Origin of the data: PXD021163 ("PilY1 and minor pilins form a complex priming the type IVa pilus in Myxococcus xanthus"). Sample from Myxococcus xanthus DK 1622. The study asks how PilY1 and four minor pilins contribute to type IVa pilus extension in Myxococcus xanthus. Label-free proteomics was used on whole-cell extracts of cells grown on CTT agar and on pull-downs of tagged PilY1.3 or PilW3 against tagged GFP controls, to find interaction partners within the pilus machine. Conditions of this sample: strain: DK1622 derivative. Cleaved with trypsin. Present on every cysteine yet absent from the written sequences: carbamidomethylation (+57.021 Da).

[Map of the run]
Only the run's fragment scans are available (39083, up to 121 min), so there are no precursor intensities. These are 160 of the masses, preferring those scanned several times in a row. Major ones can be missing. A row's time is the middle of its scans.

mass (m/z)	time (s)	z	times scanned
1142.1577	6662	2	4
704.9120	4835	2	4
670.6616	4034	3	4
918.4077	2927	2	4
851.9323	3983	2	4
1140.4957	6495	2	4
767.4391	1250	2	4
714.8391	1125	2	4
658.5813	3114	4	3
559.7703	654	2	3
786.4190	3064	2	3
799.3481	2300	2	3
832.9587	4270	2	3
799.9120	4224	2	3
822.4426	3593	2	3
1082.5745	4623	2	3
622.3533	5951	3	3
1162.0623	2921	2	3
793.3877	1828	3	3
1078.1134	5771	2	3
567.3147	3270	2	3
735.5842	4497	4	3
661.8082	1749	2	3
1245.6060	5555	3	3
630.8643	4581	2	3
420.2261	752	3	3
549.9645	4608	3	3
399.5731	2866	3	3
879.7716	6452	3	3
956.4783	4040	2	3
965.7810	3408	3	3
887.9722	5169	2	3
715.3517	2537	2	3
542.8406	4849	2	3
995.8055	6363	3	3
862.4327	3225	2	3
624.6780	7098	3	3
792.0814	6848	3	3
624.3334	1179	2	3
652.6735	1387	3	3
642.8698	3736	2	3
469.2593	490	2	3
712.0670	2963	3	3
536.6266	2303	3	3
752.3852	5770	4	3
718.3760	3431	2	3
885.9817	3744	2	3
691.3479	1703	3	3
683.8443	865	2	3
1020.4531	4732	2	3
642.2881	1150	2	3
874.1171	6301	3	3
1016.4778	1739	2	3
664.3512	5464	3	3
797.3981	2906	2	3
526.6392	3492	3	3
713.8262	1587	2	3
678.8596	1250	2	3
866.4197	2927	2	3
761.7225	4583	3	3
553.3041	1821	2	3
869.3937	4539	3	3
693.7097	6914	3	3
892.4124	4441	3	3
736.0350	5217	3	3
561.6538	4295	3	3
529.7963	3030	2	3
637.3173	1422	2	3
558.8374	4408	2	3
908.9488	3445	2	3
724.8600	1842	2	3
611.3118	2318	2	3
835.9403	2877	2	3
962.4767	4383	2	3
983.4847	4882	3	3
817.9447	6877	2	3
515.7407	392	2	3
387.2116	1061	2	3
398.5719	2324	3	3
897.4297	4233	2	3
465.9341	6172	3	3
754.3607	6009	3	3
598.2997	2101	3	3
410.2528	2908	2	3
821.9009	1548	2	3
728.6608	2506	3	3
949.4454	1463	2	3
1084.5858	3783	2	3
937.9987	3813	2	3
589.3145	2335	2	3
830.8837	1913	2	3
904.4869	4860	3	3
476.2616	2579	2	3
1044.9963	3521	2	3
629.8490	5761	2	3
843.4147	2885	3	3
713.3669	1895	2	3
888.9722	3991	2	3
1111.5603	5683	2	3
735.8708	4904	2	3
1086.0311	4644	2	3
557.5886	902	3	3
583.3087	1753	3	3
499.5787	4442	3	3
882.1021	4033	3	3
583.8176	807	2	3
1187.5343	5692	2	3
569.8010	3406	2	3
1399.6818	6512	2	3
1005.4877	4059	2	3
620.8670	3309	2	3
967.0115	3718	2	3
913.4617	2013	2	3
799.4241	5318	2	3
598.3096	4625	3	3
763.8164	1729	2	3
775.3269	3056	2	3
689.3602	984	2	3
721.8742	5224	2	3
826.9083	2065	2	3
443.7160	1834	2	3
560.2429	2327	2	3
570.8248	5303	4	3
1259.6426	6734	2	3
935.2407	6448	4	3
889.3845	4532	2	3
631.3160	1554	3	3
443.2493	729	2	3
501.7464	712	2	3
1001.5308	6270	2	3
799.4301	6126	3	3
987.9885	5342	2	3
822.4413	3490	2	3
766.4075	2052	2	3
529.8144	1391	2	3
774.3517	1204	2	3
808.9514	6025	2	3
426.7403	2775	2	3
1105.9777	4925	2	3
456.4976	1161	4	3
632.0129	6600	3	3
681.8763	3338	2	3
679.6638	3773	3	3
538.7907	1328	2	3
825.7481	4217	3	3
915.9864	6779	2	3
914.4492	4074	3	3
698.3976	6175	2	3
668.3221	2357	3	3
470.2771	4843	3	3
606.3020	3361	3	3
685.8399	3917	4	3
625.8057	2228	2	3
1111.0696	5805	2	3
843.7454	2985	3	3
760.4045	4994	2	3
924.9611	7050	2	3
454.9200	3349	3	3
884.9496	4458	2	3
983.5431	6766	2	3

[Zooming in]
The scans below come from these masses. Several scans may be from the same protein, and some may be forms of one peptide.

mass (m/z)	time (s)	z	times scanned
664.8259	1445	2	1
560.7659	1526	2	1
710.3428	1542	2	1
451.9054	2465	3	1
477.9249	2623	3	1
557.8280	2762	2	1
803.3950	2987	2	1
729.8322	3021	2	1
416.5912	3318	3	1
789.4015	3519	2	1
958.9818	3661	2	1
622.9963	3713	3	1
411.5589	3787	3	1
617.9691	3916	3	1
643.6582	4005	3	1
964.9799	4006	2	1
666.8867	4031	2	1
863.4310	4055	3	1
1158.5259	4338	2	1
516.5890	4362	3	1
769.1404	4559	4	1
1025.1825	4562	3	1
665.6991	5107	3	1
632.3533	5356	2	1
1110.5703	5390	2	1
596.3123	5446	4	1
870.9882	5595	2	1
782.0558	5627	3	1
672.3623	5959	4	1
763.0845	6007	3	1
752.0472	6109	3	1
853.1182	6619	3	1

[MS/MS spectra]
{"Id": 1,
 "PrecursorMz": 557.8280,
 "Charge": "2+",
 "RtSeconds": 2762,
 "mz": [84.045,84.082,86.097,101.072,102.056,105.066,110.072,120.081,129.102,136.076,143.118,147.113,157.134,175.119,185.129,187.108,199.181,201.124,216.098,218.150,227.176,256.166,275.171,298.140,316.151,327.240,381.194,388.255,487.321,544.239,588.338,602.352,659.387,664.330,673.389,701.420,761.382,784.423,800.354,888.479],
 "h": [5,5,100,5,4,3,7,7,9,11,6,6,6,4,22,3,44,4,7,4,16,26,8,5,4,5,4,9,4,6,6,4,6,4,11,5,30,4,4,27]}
Peak assignments: y1 = 147.11, y2 = 218.15, y3 = 275.17, y4 = 388.26, y5 = 487.32, y6 = 602.35, y7 = 673.39, y9 = 888.48, b2 = 227.18, y1-18 = 129.10, y2-17 = 201.12, y8-17 = 784.42, a2 = 199.18, int SQ = 216.10, imm Q-17 = 84.05, imm K-17 = 84.08, imm L/I = 86.10, imm Q = 101.07
Top candidate: LLSQADVLGAK [near certain]
Source protein: DNA repair protein (MXAN_3572, Q1D6G1)

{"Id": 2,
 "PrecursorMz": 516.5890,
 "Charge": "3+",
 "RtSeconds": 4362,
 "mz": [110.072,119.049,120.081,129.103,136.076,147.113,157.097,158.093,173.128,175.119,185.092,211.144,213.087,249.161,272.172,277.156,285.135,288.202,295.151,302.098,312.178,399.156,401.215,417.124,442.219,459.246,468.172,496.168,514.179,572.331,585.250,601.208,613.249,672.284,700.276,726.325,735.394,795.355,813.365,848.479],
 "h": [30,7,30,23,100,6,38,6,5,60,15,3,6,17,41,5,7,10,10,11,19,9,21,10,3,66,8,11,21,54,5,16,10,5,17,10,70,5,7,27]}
Peak assignments: y1 = 175.12, y2 = 312.18, y3 = 459.25, y4 = 572.33, y5 = 735.39, y6 = 848.48, b2 = 185.09, b6 = 601.21, b7 = 700.28, b8 = 813.37, y1-17 = 158.09, y2-17 = 295.15, y3-17 = 442.22, b5-18 = 468.17, b8-18 = 795.36, a2 = 157.10, a7 = 672.28, int PN[Deamidated] = 213.09, int LY-28 = 249.16, int LY = 277.16, int FH = 285.14, int N[Deamidated]GE = 302.10, int N[Deamidated]GED = 417.12, int PN[Deamidated]GED = 514.18, int PN[Deamidated]GEDV = 613.25, imm H = 110.07, imm F = 120.08, imm Y = 136.08
Top candidate: SPN[Deamidated]GEDVLYIFHR [very likely]
Source protein: DNA repair protein (MXAN_3572, Q1D6G1)

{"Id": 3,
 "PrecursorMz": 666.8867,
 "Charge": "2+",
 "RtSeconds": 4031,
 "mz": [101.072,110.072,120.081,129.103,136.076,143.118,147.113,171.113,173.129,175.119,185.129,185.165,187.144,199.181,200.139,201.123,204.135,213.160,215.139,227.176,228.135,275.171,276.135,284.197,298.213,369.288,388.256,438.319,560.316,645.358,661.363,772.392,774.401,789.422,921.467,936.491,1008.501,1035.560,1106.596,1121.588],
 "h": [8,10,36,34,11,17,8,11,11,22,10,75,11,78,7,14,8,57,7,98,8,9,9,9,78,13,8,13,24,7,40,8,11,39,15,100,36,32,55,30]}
Peak assignments: y1 = 175.12, y5 = 560.32, y6 = 661.36, y7 = 789.42, y8 = 936.49, y9 = 1035.56, y10 = 1106.60, b2 = 227.18, b3 = 298.21, y7-17 = 772.39, a2 = 199.18, int AV-28 = 143.12, int AV = 171.11, int SL-28 = 173.13, int LA = 185.13, int SL = 201.12, int FQ = 276.14, int LAV = 284.20, imm Q = 101.07, imm F = 120.08
Top candidate: LLAVFQTGQSLR [near certain]
Source protein: DNA repair protein (MXAN_3572, Q1D6G1)
Probably mixed in: VIISFEEQLAGK/2 at m/z 667.37, with y1 = 147.11, y2 = 204.14, b2 = 213.16, y3 = 275.17, y4 = 388.26, y6 = 645.36, y7 = 774.40, y8 = 921.47, y9 = 1008.50, y10 = 1121.59

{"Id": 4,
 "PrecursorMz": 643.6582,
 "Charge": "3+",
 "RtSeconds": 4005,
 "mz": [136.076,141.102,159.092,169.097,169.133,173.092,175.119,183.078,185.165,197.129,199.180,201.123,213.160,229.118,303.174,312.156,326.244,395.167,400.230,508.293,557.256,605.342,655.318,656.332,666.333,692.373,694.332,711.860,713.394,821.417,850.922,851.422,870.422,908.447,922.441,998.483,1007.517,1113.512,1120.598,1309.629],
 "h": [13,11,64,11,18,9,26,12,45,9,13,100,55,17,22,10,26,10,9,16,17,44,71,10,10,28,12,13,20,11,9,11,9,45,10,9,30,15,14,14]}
Peak assignments: y1 = 175.12, y4 = 508.29, y5 = 605.34, y5^2+ = 303.17, y6 = 692.37, y7 = 821.42, y8 = 908.45, y9 = 1007.52, y10 = 1120.60, y14^2+ = 850.92, b2 = 229.12, b7 = 922.44, a2 = 201.12, int PA-28 = 141.10, int PA = 169.10, int LV-28 = 185.17, int LV = 213.16, int EQH = 395.17, imm Y = 136.08, imm W = 159.09, y14^2+ isotope = 851.42
Top candidate: DLWEQHLVSESPAVYR [near certain]
Source protein: DNA repair protein (MXAN_3572, Q1D6G1)

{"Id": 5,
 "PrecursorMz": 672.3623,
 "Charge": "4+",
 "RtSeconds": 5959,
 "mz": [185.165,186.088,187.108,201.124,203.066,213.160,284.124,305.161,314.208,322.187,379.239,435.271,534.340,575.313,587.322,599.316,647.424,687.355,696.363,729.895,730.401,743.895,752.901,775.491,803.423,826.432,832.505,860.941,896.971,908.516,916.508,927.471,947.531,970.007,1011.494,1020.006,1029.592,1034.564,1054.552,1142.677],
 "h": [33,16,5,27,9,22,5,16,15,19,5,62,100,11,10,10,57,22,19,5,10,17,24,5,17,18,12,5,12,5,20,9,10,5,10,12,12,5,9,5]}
Peak assignments: y2 = 322.19, y3 = 435.27, y4 = 534.34, y5 = 647.42, y7 = 832.51, y8 = 947.53, y9 = 1034.56, b5 = 599.32, b6 = 696.36, b8 = 908.52, b11^2+ = 587.32, b14^2+ = 752.90, b15^2+ = 826.43, b17^2+ = 927.47, b19^2+ = 1020.01, y2-17 = 305.16, b13-18^2+ = 687.36, b14-18^2+ = 743.90, b16-18^2+ = 860.94, b19-17^2+ = 1011.49, int LV-28 = 185.17, int GQ = 186.09, int SL = 201.12, int SD = 203.07, int LV = 213.16
Top candidate: KEVQNPLVAHGMSLFSDGQLVIFR via the M+1 peak [near certain]
Source protein: DNA repair protein (MXAN_3572, Q1D6G1)

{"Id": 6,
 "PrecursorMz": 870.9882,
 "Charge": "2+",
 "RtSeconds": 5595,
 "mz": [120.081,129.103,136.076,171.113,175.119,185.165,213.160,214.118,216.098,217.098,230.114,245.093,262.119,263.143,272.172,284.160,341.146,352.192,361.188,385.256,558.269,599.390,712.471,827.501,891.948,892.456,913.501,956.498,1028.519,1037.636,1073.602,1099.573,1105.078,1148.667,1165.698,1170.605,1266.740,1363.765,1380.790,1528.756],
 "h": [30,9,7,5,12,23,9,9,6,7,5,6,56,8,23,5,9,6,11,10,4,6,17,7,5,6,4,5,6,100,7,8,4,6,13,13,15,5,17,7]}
Peak assignments: y1 = 175.12, y2 = 272.17, y3 = 385.26, y5 = 599.39, y6 = 712.47, y7 = 827.50, y9 = 1037.64, y10 = 1165.70, y11 = 1266.74, y12 = 1380.79, b2 = 262.12, b3 = 361.19, y10-17 = 1148.67, y12-17 = 1363.77, b2-17 = 245.09, b5-18 = 558.27, int NV = 214.12, int NT = 216.10, int TQ = 230.11, imm F = 120.08
Top candidate: FNVNTQPLDLTLLPR [near certain]
Source protein: DNA repair protein (MXAN_3572, Q1D6G1)

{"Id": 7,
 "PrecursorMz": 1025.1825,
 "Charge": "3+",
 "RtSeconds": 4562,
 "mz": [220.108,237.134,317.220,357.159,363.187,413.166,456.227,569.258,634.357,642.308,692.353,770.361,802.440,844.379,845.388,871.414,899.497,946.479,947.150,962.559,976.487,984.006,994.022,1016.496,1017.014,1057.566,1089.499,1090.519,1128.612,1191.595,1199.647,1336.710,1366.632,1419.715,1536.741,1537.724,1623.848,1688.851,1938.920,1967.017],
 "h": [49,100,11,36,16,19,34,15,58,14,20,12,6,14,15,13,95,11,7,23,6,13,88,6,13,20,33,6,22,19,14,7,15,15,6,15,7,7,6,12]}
Peak assignments: y3 = 317.22, y6 = 634.36, y8 = 802.44, y9 = 899.50, y11 = 1057.57, y12 = 1128.61, y13 = 1199.65, y14 = 1336.71, y20 = 1967.02, y20^2+ = 984.01, y23^2+ = 1191.60, y27^3+ = 946.48, b2 = 237.13, b6 = 692.35, b9-17 = 1090.52, int PMQ = 357.16, int PMQV = 456.23, int PMQVW = 642.31, int PMQVWQ = 770.36
Top candidate: VHPMQVWQTPFVSAEHAAGTPPAPGYLGK [very likely]
Source protein: DNA repair protein (MXAN_3572, Q1D6G1)

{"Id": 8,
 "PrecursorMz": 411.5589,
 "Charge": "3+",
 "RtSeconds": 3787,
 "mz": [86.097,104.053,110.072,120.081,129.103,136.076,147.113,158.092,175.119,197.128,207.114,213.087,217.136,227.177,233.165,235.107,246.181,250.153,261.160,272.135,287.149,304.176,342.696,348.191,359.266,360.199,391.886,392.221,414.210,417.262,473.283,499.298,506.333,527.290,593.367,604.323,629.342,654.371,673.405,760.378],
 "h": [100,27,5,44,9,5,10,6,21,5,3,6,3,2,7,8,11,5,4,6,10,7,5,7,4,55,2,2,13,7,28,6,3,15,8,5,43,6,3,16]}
Peak assignments: y1 = 175.12, y3 = 360.20, y4 = 473.28, y5 = 604.32, b2 = 304.18, b3 = 417.26, b5 = 629.34, b6 = 760.38, y1-17 = 158.09, y2-17 = 272.14, b2-17 = 287.15, int PD = 213.09, imm L/I = 86.10, imm M = 104.05, imm F = 120.08
Top candidate: FRIPDMLANR [near certain]
Source protein: DNA repair protein (MXAN_3572, Q1D6G1)
Probably mixed in: QREILSFIVK/3 at m/z 411.58, with y1 = 147.11, y2 = 246.18, y3 = 359.27, b3 = 414.21, y4 = 506.33, b4 = 527.29, y5 = 593.37

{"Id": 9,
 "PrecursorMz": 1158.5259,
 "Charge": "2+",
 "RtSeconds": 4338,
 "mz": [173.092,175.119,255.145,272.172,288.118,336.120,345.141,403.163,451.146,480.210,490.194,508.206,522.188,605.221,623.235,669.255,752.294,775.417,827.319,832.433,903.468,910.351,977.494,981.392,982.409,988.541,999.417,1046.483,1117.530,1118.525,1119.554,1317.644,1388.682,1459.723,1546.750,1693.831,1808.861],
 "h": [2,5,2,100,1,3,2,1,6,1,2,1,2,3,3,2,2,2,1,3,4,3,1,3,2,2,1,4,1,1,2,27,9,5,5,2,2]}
Peak assignments: y1 = 175.12, y2 = 272.17, y7 = 775.42, y8 = 832.43, y9 = 903.47, y11 = 1119.55, y13 = 1317.64, y14 = 1388.68, y15 = 1459.72, y16 = 1546.75, y17 = 1693.83, y18 = 1808.86, b2 = 173.09, b3 = 288.12, b4 = 345.14, b5 = 508.21, b6 = 623.24, b10 = 999.42, y2-17 = 255.15, b5-18 = 490.19, b6-18 = 605.22, b7-18 = 752.29, b9-18 = 910.35, b10-18 = 981.39, a5 = 480.21, int DGY = 336.12, int DGYD = 451.15
Top candidate: TADGYDFSAAPTSEAGGFLADPR [near certain]
Source protein: DNA repair protein (MXAN_3572, Q1D6G1)

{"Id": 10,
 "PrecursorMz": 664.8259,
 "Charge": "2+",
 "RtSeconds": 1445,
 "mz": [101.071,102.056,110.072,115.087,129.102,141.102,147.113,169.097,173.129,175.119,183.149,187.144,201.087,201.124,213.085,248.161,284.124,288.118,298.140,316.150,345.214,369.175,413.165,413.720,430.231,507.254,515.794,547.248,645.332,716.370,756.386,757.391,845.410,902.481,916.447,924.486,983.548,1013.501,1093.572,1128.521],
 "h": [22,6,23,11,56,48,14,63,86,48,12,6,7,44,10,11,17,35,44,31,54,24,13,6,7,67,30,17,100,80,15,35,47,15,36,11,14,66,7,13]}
Peak assignments: y1 = 175.12, y6 = 645.33, y7 = 716.37, y8 = 845.41, y9 = 916.45, y10 = 1013.50, y10^2+ = 507.25, y11 = 1128.52, b2 = 201.12, b3 = 316.15, b3-18 = 298.14, a2 = 173.13, int PA-28 = 141.10, int PA = 169.10, int AE = 201.09, int DP = 213.09, int DPA = 284.12, int PAEA = 369.18, int DPAE = 413.17, imm E = 102.06
Top candidate: SLDPAEAPNATSR [near certain]
Source protein: DNA repair protein (MXAN_3572, Q1D6G1)

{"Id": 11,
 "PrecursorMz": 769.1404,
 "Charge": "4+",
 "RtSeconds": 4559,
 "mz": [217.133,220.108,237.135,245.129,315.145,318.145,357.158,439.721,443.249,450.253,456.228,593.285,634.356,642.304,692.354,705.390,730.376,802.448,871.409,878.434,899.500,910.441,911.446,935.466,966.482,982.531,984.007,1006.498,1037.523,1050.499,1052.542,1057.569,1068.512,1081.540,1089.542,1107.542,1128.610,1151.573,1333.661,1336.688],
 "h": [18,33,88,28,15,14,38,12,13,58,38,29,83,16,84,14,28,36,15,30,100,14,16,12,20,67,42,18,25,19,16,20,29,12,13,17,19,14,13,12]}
Same neutral mass as scan 7, at another charge and at about the same time. The peaks in common include that scan's b6, y6, y8, y9, y11, y12, y14 and y20^2+.
Peak assignments: y6 = 634.36, y7 = 705.39, y8 = 802.45, y9 = 899.50, y9^2+ = 450.25, y11 = 1057.57, y12 = 1128.61, y14 = 1336.69, y20^2+ = 984.01, b2 = 237.14, b5 = 593.29, b6 = 692.35, b7 = 878.43, b7^2+ = 439.72, b8 = 1006.50, b9 = 1107.54, y10-18 = 982.53, b9-18 = 1089.54, b11-18 = 1333.66, int PF-28 = 217.13, int PF = 245.13, int WQ = 315.15, int PGY = 318.15, int PMQ = 357.16, int PMQV = 456.23, int PMQVW = 642.30
Top candidate: VHPMQVWQTPFVSAEHAAGTPPAPGYLGK [near certain]
Source protein: DNA repair protein (MXAN_3572, Q1D6G1)

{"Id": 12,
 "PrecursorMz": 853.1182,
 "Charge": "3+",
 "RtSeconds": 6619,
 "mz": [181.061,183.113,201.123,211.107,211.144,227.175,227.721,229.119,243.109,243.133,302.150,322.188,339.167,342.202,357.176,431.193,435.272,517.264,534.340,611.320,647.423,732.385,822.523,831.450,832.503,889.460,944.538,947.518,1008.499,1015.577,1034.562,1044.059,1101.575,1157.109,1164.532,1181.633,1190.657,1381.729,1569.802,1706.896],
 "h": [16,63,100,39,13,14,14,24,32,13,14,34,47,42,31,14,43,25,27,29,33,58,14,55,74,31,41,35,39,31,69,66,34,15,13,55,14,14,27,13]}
Peak assignments: y2 = 322.19, y3 = 435.27, y4 = 534.34, y5 = 647.42, y7 = 832.50, y9 = 1034.56, y10 = 1181.63, y14 = 1569.80, y16^2+ = 889.46, y19^2+ = 1044.06, b2 = 229.12, b3 = 357.18, b2-18 = 211.11, b3-18 = 339.17, a2 = 201.12, int PL = 211.14, int QN = 243.11
Top candidate: EVQNPLVAHGMSLFSDGQLVIFR [very likely]
Source protein: DNA repair protein (MXAN_3572, Q1D6G1)

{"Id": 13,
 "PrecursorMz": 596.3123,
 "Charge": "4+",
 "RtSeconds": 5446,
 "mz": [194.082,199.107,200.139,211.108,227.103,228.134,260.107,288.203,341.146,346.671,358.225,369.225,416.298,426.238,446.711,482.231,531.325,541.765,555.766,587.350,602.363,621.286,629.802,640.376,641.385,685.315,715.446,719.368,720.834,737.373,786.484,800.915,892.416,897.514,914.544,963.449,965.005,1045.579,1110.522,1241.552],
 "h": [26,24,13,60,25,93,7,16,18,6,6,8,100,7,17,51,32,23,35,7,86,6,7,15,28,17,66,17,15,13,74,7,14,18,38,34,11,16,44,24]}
Peak assignments: y3 = 416.30, y4 = 531.33, y5 = 602.36, y6 = 715.45, y6^2+ = 358.23, y7 = 786.48, y8 = 914.54, y9 = 1045.58, y14^2+ = 800.92, y17^2+ = 965.01, b2 = 228.13, y8-17 = 897.51, b2-17 = 211.11, a2 = 200.14, int PE-28 = 199.11, int PE = 227.10, int MQ = 260.11, int PEN = 341.15
Top candidate: VQPENLTHAEAFMQALADLRK [near certain]
Source protein: DNA repair protein (MXAN_3572, Q1D6G1)

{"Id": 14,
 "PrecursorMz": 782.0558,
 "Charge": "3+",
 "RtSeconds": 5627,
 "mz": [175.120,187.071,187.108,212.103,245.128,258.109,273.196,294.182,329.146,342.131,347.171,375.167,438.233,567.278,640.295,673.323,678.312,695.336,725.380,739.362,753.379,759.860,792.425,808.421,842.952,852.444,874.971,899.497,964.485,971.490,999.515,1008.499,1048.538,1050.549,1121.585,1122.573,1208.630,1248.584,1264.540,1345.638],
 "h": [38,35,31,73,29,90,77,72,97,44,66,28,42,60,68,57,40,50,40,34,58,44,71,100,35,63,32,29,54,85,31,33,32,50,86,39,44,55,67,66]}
Peak assignments: y2 = 294.18, y5 = 567.28, y6 = 695.34, y7 = 808.42, y8 = 971.49, y11 = 1248.58, y12 = 1345.64, y12^2+ = 673.32, b6 = 640.30, b7 = 753.38, b8 = 852.44, b9 = 999.52, y6-17 = 678.31, a7 = 725.38, int PGG = 212.10, int PED = 342.13, int PGGY = 375.17
Top candidate: LPEDQGIVFPGGYYLQTGDFK [near certain]
Source protein: DNA repair protein (MXAN_3572, Q1D6G1)

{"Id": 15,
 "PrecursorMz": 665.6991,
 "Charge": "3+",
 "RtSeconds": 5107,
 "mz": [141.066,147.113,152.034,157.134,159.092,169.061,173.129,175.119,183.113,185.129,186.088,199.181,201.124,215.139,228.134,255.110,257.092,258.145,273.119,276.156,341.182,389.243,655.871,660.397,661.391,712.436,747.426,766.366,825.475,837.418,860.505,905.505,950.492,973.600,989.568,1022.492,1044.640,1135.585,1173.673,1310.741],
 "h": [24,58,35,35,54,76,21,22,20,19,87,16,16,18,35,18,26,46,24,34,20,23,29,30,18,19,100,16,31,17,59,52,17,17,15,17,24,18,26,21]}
Peak assignments: y1 = 147.11, y2 = 276.16, y3 = 389.24, y6 = 660.40, y7 = 747.43, y8 = 860.51, y9 = 973.60, y10 = 1044.64, y11 = 1173.67, y12 = 1310.74, y12^2+ = 655.87, y17^2+ = 905.51, b2 = 186.09, b3 = 273.12, b10 = 1022.49, b11 = 1135.59, y2-18 = 258.15, b2-17 = 169.06, b3-18 = 255.11, int AL-28 = 157.13, int SL-28 = 173.13, int SL-18 = 183.11, int AL = 185.13, int SL = 201.12, int TL = 215.14
Top candidate: GQSLDALHEALISGTLLEK [near certain]
Source protein: DNA repair protein (MXAN_3572, Q1D6G1)

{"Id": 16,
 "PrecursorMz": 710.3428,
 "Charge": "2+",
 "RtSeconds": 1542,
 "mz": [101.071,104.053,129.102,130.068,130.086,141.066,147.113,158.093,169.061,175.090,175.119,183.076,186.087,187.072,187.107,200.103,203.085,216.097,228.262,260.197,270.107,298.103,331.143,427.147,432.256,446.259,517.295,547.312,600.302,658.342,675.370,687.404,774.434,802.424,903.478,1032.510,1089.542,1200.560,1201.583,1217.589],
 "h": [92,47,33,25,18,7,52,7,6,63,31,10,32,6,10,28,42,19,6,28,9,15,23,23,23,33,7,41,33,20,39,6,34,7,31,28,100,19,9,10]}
Peak assignments: y1 = 147.11, y2 = 260.20, y4 = 446.26, y5 = 547.31, y6 = 675.37, y7 = 774.43, y8 = 903.48, y9 = 1032.51, y10 = 1089.54, y11 = 1217.59, b2 = 203.09, b3 = 331.14, y1-18 = 129.10, y1-17 = 130.09, y6-17 = 658.34, y11-18^2+ = 600.30, a2 = 175.09, int QG-28 = 158.09, int GE-18 = 169.06, int QG = 186.09, int GE = 187.07, int AQ = 200.10, imm Q = 101.07, imm M = 104.05
Top candidate: MAQGEEVQTGELK [near certain]
Source protein: DNA repair protein (MXAN_3572, Q1D6G1)

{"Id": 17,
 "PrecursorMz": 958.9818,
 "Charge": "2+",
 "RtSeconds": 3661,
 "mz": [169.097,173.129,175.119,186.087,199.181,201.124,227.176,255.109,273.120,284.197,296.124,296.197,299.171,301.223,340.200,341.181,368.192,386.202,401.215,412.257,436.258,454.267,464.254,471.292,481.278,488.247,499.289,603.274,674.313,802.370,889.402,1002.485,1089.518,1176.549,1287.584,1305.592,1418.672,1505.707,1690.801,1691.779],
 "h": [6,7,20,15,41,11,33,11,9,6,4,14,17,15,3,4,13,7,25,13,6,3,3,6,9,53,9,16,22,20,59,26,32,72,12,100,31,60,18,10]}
Peak assignments: y1 = 175.12, y3 = 401.22, y4 = 488.25, y5 = 603.27, y6 = 674.31, y7 = 802.37, y8 = 889.40, y9 = 1002.49, y10 = 1089.52, y11 = 1176.55, y12 = 1305.59, y13 = 1418.67, y14 = 1505.71, y16 = 1690.80, b2 = 227.18, b3 = 284.20, b4 = 412.26, b5 = 499.29, y12-18 = 1287.58, b5-18 = 481.28, a2 = 199.18, a5 = 471.29, int SI-28 = 173.13, int GQ = 186.09, int SI = 201.12, int GQS-18 = 255.11, int GQS = 273.12, int LGQ = 299.17, int LGQS = 386.20
Top candidate: LLGQSIESSLSQADSPER [near certain]
Source protein: DNA repair protein (MXAN_3572, Q1D6G1)

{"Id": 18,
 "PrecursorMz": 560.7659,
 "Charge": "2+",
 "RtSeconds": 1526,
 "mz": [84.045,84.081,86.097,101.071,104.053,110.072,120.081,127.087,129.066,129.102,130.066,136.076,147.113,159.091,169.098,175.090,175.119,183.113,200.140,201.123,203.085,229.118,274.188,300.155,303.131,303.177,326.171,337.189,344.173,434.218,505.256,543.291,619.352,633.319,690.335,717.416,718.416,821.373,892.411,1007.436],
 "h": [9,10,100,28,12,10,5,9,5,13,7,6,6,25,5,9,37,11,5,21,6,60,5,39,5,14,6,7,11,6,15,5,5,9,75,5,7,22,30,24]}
Peak assignments: y1 = 175.12, y2 = 274.19, y3 = 434.22, y4 = 505.26, y5 = 633.32, y6 = 690.34, y7 = 821.37, y8 = 892.41, y9 = 1007.44, b2 = 229.12, b3 = 300.16, a2 = 201.12, int AM-28 = 175.09, int AM = 203.09, imm Q-17 = 84.05, imm L/I = 86.10, imm Q = 101.07, imm M = 104.05
Top candidate: IDAMGQACVR [near certain]
Source protein: DNA repair protein (MXAN_3572, Q1D6G1)

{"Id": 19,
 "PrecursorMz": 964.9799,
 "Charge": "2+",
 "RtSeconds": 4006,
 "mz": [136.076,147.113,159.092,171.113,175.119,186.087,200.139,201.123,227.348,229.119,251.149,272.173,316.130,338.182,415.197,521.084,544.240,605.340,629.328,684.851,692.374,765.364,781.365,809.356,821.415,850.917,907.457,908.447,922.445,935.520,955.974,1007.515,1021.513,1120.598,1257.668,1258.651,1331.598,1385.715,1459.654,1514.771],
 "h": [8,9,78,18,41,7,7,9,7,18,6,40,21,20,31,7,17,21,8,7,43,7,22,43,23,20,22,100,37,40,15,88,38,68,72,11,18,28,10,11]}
The same neutral mass as scan 4, at another charge and at about the same time. Shared peaks include that scan's y1, y5, y6, y7, y8, y9, y10 and y14^2+.
Peak assignments: y1 = 175.12, y2 = 338.18, y5 = 605.34, y6 = 692.37, y7 = 821.42, y8 = 908.45, y9 = 1007.52, y10 = 1120.60, y11 = 1257.67, y11^2+ = 629.33, y12 = 1385.72, y13 = 1514.77, y14^2+ = 850.92, y15^2+ = 907.46, b2 = 229.12, b3 = 415.20, b4 = 544.24, b6 = 809.36, b7 = 922.45, b8 = 1021.51, y12-17^2+ = 684.85, a2 = 201.12, a6 = 781.37, parent-18^2+ = 955.97, int AV = 171.11, int HL = 251.15, int WE = 316.13, imm Y = 136.08, imm W = 159.09
Top candidate: DLWEQHLVSESPAVYR [near certain]
Source protein: DNA repair protein (MXAN_3572, Q1D6G1)

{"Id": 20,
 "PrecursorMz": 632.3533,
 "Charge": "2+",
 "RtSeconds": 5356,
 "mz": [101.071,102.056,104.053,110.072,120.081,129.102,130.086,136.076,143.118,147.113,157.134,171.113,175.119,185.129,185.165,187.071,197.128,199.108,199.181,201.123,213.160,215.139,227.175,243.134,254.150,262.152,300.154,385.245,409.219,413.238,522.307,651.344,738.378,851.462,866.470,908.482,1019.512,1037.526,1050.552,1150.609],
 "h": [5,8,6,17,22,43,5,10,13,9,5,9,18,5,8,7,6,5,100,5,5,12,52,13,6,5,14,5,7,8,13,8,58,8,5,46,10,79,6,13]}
Peak assignments: y1 = 175.12, y2 = 262.15, y3 = 409.22, y4 = 522.31, y5 = 651.34, y6 = 738.38, y7 = 851.46, y8 = 908.48, y9 = 1037.53, y10 = 1150.61, b2 = 227.18, b4 = 413.24, y9-18 = 1019.51, a2 = 199.18, a4 = 385.25, int GI-28 = 143.12, int GI = 171.11, int EG = 187.07, int IS = 201.12, int LE-28 = 215.14, int LE = 243.13, int LEG = 300.15, imm E = 102.06, imm F = 120.08
Top candidate: ILEGISELFSR [near certain]
Source protein: DNA repair protein (MXAN_3572, Q1D6G1)

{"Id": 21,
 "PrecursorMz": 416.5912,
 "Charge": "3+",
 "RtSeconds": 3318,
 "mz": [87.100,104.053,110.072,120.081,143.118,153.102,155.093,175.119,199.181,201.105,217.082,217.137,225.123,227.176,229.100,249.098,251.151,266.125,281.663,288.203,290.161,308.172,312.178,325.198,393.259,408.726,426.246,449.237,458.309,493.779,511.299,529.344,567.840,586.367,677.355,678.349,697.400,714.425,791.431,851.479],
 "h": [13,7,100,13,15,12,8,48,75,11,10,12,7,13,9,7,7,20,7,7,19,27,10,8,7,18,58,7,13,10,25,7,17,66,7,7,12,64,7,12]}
Peak assignments: y1 = 175.12, y2 = 288.20, y4 = 458.31, y5 = 529.34, y6 = 586.37, y7 = 714.43, y8 = 851.48, y8^2+ = 426.25, y10^2+ = 511.30, y11^2+ = 567.84, b2 = 227.18, y7-17 = 697.40, a2 = 199.18, int LH = 251.15, int HQ = 266.13, int GLH = 308.17, imm H = 110.07
Top candidate: LLGLHQGAGLLR [near certain]
Source protein: DNA repair protein (MXAN_3572, Q1D6G1)

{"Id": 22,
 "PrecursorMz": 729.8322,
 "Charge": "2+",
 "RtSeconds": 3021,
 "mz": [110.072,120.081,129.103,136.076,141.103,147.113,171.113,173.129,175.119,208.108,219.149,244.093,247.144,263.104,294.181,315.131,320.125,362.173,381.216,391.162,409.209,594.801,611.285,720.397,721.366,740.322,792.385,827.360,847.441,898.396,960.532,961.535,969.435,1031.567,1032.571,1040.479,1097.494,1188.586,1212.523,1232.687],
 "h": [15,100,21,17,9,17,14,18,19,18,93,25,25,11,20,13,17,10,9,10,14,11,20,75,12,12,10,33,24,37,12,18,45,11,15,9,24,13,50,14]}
Peak assignments: y1 = 147.11, y2 = 294.18, y5 = 611.29, y6 = 740.32, y7 = 827.36, y8 = 898.40, y9 = 969.44, y10 = 1040.48, y11 = 1097.49, y12 = 1212.52, b2 = 247.14, b3 = 362.17, y1-18 = 129.10, a2 = 219.15, int DGA = 244.09, int FD = 263.10, int DGAA = 315.13, int FDG = 320.13, int FDGA = 391.16, imm F = 120.08
Top candidate: VFDGAAASEGMEFK [near certain]
Source protein: DNA repair protein (MXAN_3572, Q1D6G1)

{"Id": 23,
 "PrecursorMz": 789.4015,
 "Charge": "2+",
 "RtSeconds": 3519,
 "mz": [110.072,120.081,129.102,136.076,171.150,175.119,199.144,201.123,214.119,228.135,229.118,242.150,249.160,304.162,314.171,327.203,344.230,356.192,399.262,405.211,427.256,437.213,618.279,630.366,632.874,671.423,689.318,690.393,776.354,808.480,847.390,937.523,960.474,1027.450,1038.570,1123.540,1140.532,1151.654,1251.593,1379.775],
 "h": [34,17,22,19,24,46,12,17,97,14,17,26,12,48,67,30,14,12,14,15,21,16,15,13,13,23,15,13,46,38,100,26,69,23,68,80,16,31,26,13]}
Peak assignments: y1 = 175.12, y2 = 304.16, y5 = 618.28, y6 = 689.32, y7 = 776.35, y8 = 847.39, y9 = 960.47, y10 = 1123.54, y11 = 1251.59, b2 = 214.12, b3 = 327.20, int NL = 228.14, int LQ = 242.15, int NLQ = 356.19, int LQY = 405.21, imm Y = 136.08
Top candidate: VNLQYIASAAQDER [near certain]
Source protein: DNA repair protein (MXAN_3572, Q1D6G1)
Probably mixed in: VVDLLTEHAQVVVR/2 at m/z 789.45, with b2 = 199.14, b3 = 314.17, b4 = 427.26, y6 = 671.42, y7 = 808.48, y8 = 937.52, y9 = 1038.57, y10 = 1151.65

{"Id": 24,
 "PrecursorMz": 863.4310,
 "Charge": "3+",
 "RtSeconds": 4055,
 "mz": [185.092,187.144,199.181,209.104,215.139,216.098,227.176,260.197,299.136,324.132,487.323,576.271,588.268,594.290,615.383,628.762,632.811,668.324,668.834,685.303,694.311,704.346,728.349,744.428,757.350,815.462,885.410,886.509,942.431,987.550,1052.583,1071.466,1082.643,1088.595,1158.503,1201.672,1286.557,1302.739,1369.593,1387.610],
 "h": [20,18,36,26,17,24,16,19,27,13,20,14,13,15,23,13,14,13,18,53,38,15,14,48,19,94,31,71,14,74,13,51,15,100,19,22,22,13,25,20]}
Peak assignments: y2 = 260.20, y3^2+ = 187.14, y4 = 487.32, y5 = 615.38, y6 = 744.43, y7 = 815.46, y8 = 886.51, y9 = 987.55, y10 = 1088.60, y11 = 1201.67, y12 = 1302.74, b2 = 227.18, b5 = 594.29, b6 = 757.35, b7 = 885.41, b8 = 942.43, b9 = 1071.47, b10 = 1158.50, b11 = 1286.56, b12 = 1387.61, b12^2+ = 694.31, b5-18 = 576.27, b12-18 = 1369.59, b12-18^2+ = 685.30, a2 = 199.18, int TL = 215.14, int SQ = 216.10
Top candidate: LIDDHYQGESQTLTTAAEQNLLK [near certain]
Source protein: DNA repair protein (MXAN_3572, Q1D6G1)

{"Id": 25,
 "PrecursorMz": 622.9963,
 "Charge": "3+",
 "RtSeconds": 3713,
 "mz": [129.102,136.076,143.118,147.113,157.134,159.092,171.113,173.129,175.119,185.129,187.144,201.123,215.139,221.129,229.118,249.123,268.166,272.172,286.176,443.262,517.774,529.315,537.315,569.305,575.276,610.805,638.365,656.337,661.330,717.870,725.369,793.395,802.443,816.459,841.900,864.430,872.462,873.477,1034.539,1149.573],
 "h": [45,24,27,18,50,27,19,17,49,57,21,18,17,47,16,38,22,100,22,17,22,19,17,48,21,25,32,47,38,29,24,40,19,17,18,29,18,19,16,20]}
Peak assignments: y1 = 175.12, y2 = 272.17, y5 = 569.31, y6 = 656.34, y7 = 793.40, y8 = 864.43, y10 = 1034.54, y10^2+ = 517.77, y11 = 1149.57, y12^2+ = 610.81, y13^2+ = 661.33, y14^2+ = 717.87, b2 = 185.13, b3 = 286.18, b3-18 = 268.17, b15-17^2+ = 725.37, a2 = 157.13, int GL-28 = 143.12, int GL = 171.11, int LT-28 = 187.14, int LT = 215.14, int TF-28 = 221.13, int TF = 249.12
Top candidate: IATFLTAN[Deamidated]GLAHSPAEPR [near certain]
Source protein: DNA repair protein (MXAN_3572, Q1D6G1)

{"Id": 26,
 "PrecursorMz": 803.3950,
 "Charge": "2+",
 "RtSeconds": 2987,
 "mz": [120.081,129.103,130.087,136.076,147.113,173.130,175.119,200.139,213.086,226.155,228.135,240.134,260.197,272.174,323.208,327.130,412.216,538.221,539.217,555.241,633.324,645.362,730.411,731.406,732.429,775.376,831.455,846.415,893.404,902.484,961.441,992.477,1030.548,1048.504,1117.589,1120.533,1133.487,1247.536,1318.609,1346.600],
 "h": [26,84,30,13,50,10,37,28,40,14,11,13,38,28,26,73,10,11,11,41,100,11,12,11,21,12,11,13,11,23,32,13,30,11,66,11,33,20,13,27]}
Peak assignments: y1 = 147.11, y2 = 260.20, y6 = 645.36, b6 = 775.38, b7 = 846.42, b8 = 961.44, b10 = 1133.49, b11 = 1247.54, b12 = 1346.60, y1-18 = 129.10, y1-17 = 130.09, a12 = 1318.61, imm F = 120.08
Top candidate: DRQDLFADGDNVIK [near certain]
Source protein: DNA repair protein (MXAN_3572, Q1D6G1)

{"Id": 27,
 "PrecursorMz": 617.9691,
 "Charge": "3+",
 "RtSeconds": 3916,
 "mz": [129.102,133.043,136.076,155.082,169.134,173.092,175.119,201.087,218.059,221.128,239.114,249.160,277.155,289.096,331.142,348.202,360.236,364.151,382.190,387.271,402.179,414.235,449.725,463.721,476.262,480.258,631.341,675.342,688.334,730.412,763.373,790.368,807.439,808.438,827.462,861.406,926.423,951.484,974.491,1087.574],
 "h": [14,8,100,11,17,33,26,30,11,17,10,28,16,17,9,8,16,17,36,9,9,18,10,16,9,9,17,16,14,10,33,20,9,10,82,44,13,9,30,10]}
Peak assignments: y1 = 175.12, y3 = 360.24, y6 = 675.34, y7 = 790.37, y8 = 861.41, y9 = 974.49, y10 = 1087.57, y13^2+ = 688.33, b2 = 201.09, b3 = 364.15, a2 = 173.09, int GC = 218.06, int YL-28 = 249.16, int YL = 277.16, int AGC = 289.10, int GCL = 331.14, int LAGC = 402.18, imm C(cam) = 133.04, imm Y = 136.08
Top candidate: AEYLAGCLLADAEDGKR [near certain]
Source protein: DNA repair protein (MXAN_3572, Q1D6G1)

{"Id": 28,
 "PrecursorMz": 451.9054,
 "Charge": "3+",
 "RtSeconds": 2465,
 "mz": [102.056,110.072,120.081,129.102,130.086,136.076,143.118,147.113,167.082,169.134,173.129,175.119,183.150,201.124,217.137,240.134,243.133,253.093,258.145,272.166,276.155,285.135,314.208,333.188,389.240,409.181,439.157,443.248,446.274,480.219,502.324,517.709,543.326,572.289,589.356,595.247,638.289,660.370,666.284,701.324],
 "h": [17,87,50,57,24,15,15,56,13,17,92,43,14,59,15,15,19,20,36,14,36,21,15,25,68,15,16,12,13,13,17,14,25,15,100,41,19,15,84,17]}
Peak assignments: y1 = 147.11, y2 = 276.16, y3 = 389.24, y4 = 502.32, y5 = 589.36, b4 = 409.18, b5 = 480.22, b6 = 595.25, b7 = 666.28, y1-17 = 130.09, y2-18 = 258.15, a2 = 129.10, a7 = 638.29, int SI-28 = 173.13, int SI = 201.12, int LE = 243.13, int HD = 253.09, int SIL = 314.21, int HDAD = 439.16, int SILE = 443.25, imm E = 102.06, imm H = 110.07
Top candidate: GVHDADAVSILEK [near certain]
Source protein: DNA repair protein (MXAN_3572, Q1D6G1)

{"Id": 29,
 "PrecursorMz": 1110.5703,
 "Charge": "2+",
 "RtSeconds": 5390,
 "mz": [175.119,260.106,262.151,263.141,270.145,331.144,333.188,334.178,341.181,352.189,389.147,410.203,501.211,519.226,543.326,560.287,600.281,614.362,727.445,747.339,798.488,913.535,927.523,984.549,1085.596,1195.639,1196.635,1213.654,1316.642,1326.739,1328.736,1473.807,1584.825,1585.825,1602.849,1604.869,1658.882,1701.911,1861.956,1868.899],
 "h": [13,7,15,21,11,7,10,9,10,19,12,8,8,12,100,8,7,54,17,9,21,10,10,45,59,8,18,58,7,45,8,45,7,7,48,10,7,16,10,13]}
Peak assignments: y1 = 175.12, y2 = 262.15, y3 = 333.19, y5 = 543.33, y6 = 614.36, y7 = 727.45, y8 = 798.49, y9 = 927.52, y10 = 984.55, y11 = 1085.60, y12 = 1213.65, y13 = 1326.74, y14 = 1473.81, y15 = 1602.85, y16 = 1701.91, y17 = 1861.96, b5 = 519.23, b7 = 747.34, y12-18 = 1195.64, y12-17 = 1196.64, y15-18 = 1584.83, y15-17 = 1585.83, b3-18 = 270.15, b4-18 = 341.18, b5-18 = 501.21, b6-18 = 600.28, int CV = 260.11, int ACV = 331.14, int CVE = 389.15
Top candidate: VSTACVEFLQTGEALAPLASR [near certain]
Source protein: DNA repair protein (MXAN_3572, Q1D6G1)

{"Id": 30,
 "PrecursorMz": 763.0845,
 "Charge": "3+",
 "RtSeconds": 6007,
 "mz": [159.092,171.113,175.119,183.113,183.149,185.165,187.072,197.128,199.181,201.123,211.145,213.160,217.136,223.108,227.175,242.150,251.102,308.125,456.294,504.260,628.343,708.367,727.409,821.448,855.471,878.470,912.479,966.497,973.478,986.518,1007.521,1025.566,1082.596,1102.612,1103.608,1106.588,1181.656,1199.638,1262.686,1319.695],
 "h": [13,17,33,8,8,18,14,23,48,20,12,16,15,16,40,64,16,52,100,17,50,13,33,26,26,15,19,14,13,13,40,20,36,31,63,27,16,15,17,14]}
Peak assignments: y1 = 175.12, y4 = 456.29, y6 = 628.34, y7 = 727.41, y8 = 855.47, y10 = 1025.57, y11 = 1082.60, y12 = 1181.66, b7 = 708.37, b8 = 821.45, b9 = 878.47, b10 = 1007.52, b10^2+ = 504.26, b11 = 1106.59, b13 = 1262.69, b14 = 1319.70, int GL = 171.11, int PL-28 = 183.15, int VL-28 = 185.17, int GE = 187.07, int PL = 211.15, int VL = 213.16, int LQ = 242.15
Top candidate: TAHGLEVLGEVVGGLQVGDPLAR [near certain]
Source protein: DNA repair protein (MXAN_3572, Q1D6G1)

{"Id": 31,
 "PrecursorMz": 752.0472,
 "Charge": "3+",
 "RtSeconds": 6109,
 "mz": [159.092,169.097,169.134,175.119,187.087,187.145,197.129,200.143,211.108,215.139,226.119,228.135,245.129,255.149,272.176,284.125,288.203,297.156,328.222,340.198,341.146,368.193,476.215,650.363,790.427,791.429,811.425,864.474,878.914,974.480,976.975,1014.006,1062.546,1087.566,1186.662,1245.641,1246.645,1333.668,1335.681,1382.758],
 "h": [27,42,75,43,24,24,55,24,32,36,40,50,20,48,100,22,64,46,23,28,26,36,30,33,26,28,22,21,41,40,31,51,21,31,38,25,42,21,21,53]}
Peak assignments: y1 = 175.12, y2 = 288.20, y12 = 1335.68, y18^2+ = 1014.01, b2 = 228.14, b2-17 = 211.11, a2 = 200.14, int PEN = 341.15
Top candidate: VQPENLTHAEAFMQALADLR [toss-up]
Source protein: DNA repair protein (MXAN_3572, Q1D6G1), if the peptide is right

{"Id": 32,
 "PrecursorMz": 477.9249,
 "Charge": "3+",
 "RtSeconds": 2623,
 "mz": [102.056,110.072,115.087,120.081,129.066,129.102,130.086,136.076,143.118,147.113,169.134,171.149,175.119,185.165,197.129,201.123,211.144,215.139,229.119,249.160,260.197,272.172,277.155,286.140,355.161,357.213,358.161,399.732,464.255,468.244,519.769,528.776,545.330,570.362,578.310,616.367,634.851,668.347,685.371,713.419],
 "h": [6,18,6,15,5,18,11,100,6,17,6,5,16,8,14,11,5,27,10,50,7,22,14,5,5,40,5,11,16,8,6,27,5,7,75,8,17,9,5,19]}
Peak assignments: y1 = 175.12, y2 = 272.17, y6 = 685.37, y7^2+ = 399.73, y8^2+ = 464.26, y9^2+ = 528.78, y10^2+ = 578.31, y11^2+ = 634.85, b2 = 277.16, y6-17 = 668.35, y9-18^2+ = 519.77, a2 = 249.16, int GA = 129.07, int VE-28 = 201.12, int VE = 229.12, int VEE = 358.16, imm E = 102.06, imm Y = 136.08
Top candidate: YLVEELGAERPR [near certain]
Source protein: DNA repair protein (MXAN_3572, Q1D6G1)

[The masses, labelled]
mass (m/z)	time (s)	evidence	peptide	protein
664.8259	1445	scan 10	SLDPAEAPNATSR	DNA repair protein (Q1D6G1)
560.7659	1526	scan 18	IDAMGQACVR	DNA repair protein (Q1D6G1)
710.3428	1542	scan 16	MAQGEEVQTGELK	DNA repair protein (Q1D6G1)
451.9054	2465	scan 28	GVHDADAVSILEK	DNA repair protein (Q1D6G1)
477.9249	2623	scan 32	YLVEELGAERPR	DNA repair protein (Q1D6G1)
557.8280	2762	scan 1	LLSQADVLGAK	DNA repair protein (Q1D6G1)
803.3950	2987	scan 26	DRQDLFADGDNVIK	DNA repair protein (Q1D6G1)
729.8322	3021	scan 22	VFDGAAASEGMEFK	DNA repair protein (Q1D6G1)
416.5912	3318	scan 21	LLGLHQGAGLLR	DNA repair protein (Q1D6G1)
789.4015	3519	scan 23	VNLQYIASAAQDER	DNA repair protein (Q1D6G1)
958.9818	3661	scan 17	LLGQSIESSLSQADSPER	DNA repair protein (Q1D6G1)
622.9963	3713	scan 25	IATFLTAN[Deamidated]GLAHSPAEPR	DNA repair protein (Q1D6G1)
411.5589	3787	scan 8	FRIPDMLANR	DNA repair protein (Q1D6G1)
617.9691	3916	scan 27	AEYLAGCLLADAEDGKR	DNA repair protein (Q1D6G1)
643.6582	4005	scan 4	DLWEQHLVSESPAVYR	DNA repair protein (Q1D6G1)
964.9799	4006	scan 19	DLWEQHLVSESPAVYR	DNA repair protein (Q1D6G1)
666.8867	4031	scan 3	LLAVFQTGQSLR	DNA repair protein (Q1D6G1)
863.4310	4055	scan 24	LIDDHYQGESQTLTTAAEQNLLK	DNA repair protein (Q1D6G1)
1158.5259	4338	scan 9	TADGYDFSAAPTSEAGGFLADPR	DNA repair protein (Q1D6G1)
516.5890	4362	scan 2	SPN[Deamidated]GEDVLYIFHR	DNA repair protein (Q1D6G1)
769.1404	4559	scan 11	VHPMQVWQTPFVSAEHAAGTPPAPGYLGK	DNA repair protein (Q1D6G1)
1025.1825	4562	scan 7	VHPMQVWQTPFVSAEHAAGTPPAPGYLGK	DNA repair protein (Q1D6G1)
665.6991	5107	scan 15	GQSLDALHEALISGTLLEK	DNA repair protein (Q1D6G1)
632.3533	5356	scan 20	ILEGISELFSR	DNA repair protein (Q1D6G1)
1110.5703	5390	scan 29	VSTACVEFLQTGEALAPLASR	DNA repair protein (Q1D6G1)
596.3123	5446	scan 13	VQPENLTHAEAFMQALADLRK	DNA repair protein (Q1D6G1)
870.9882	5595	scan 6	FNVNTQPLDLTLLPR	DNA repair protein (Q1D6G1)
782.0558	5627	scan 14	LPEDQGIVFPGGYYLQTGDFK	DNA repair protein (Q1D6G1)
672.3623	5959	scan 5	KEVQNPLVAHGMSLFSDGQLVIFR via the M+1 peak	DNA repair protein (Q1D6G1)
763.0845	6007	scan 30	TAHGLEVLGEVVGGLQVGDPLAR	DNA repair protein (Q1D6G1)
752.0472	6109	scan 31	VQPENLTHAEAFMQALADLR (uncertain)	DNA repair protein (Q1D6G1), if the peptide is right
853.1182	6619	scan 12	EVQNPLVAHGMSLFSDGQLVIFR	DNA repair protein (Q1D6G1)

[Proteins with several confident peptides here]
- Scans 1, 2, 3, 4, 5, 6, 7, 8, 9, 10, 11, 12, 13, 14, 15, 16, 17, 18, 19, 20, 21, 22, 23, 24, 25, 26, 27, 28, 29, 30 and 32: 29 peptides of DNA repair protein (MXAN_3572, Q1D6G1). These scans cover residues 29-39, 110-132, 159-170, 304-348, 353-365, 381-404, 413-441, 541-561, 594-614, 641-663, 666-676, 706-723, 854-867, 873-887, 914-965, 981-1005, 1061-1078, 1083-1094, 1331-1343, 1421-1430, 1479-1491, 1519-1532 and 1567-1589 of its 1855 residues. Scan 31 may belong here too.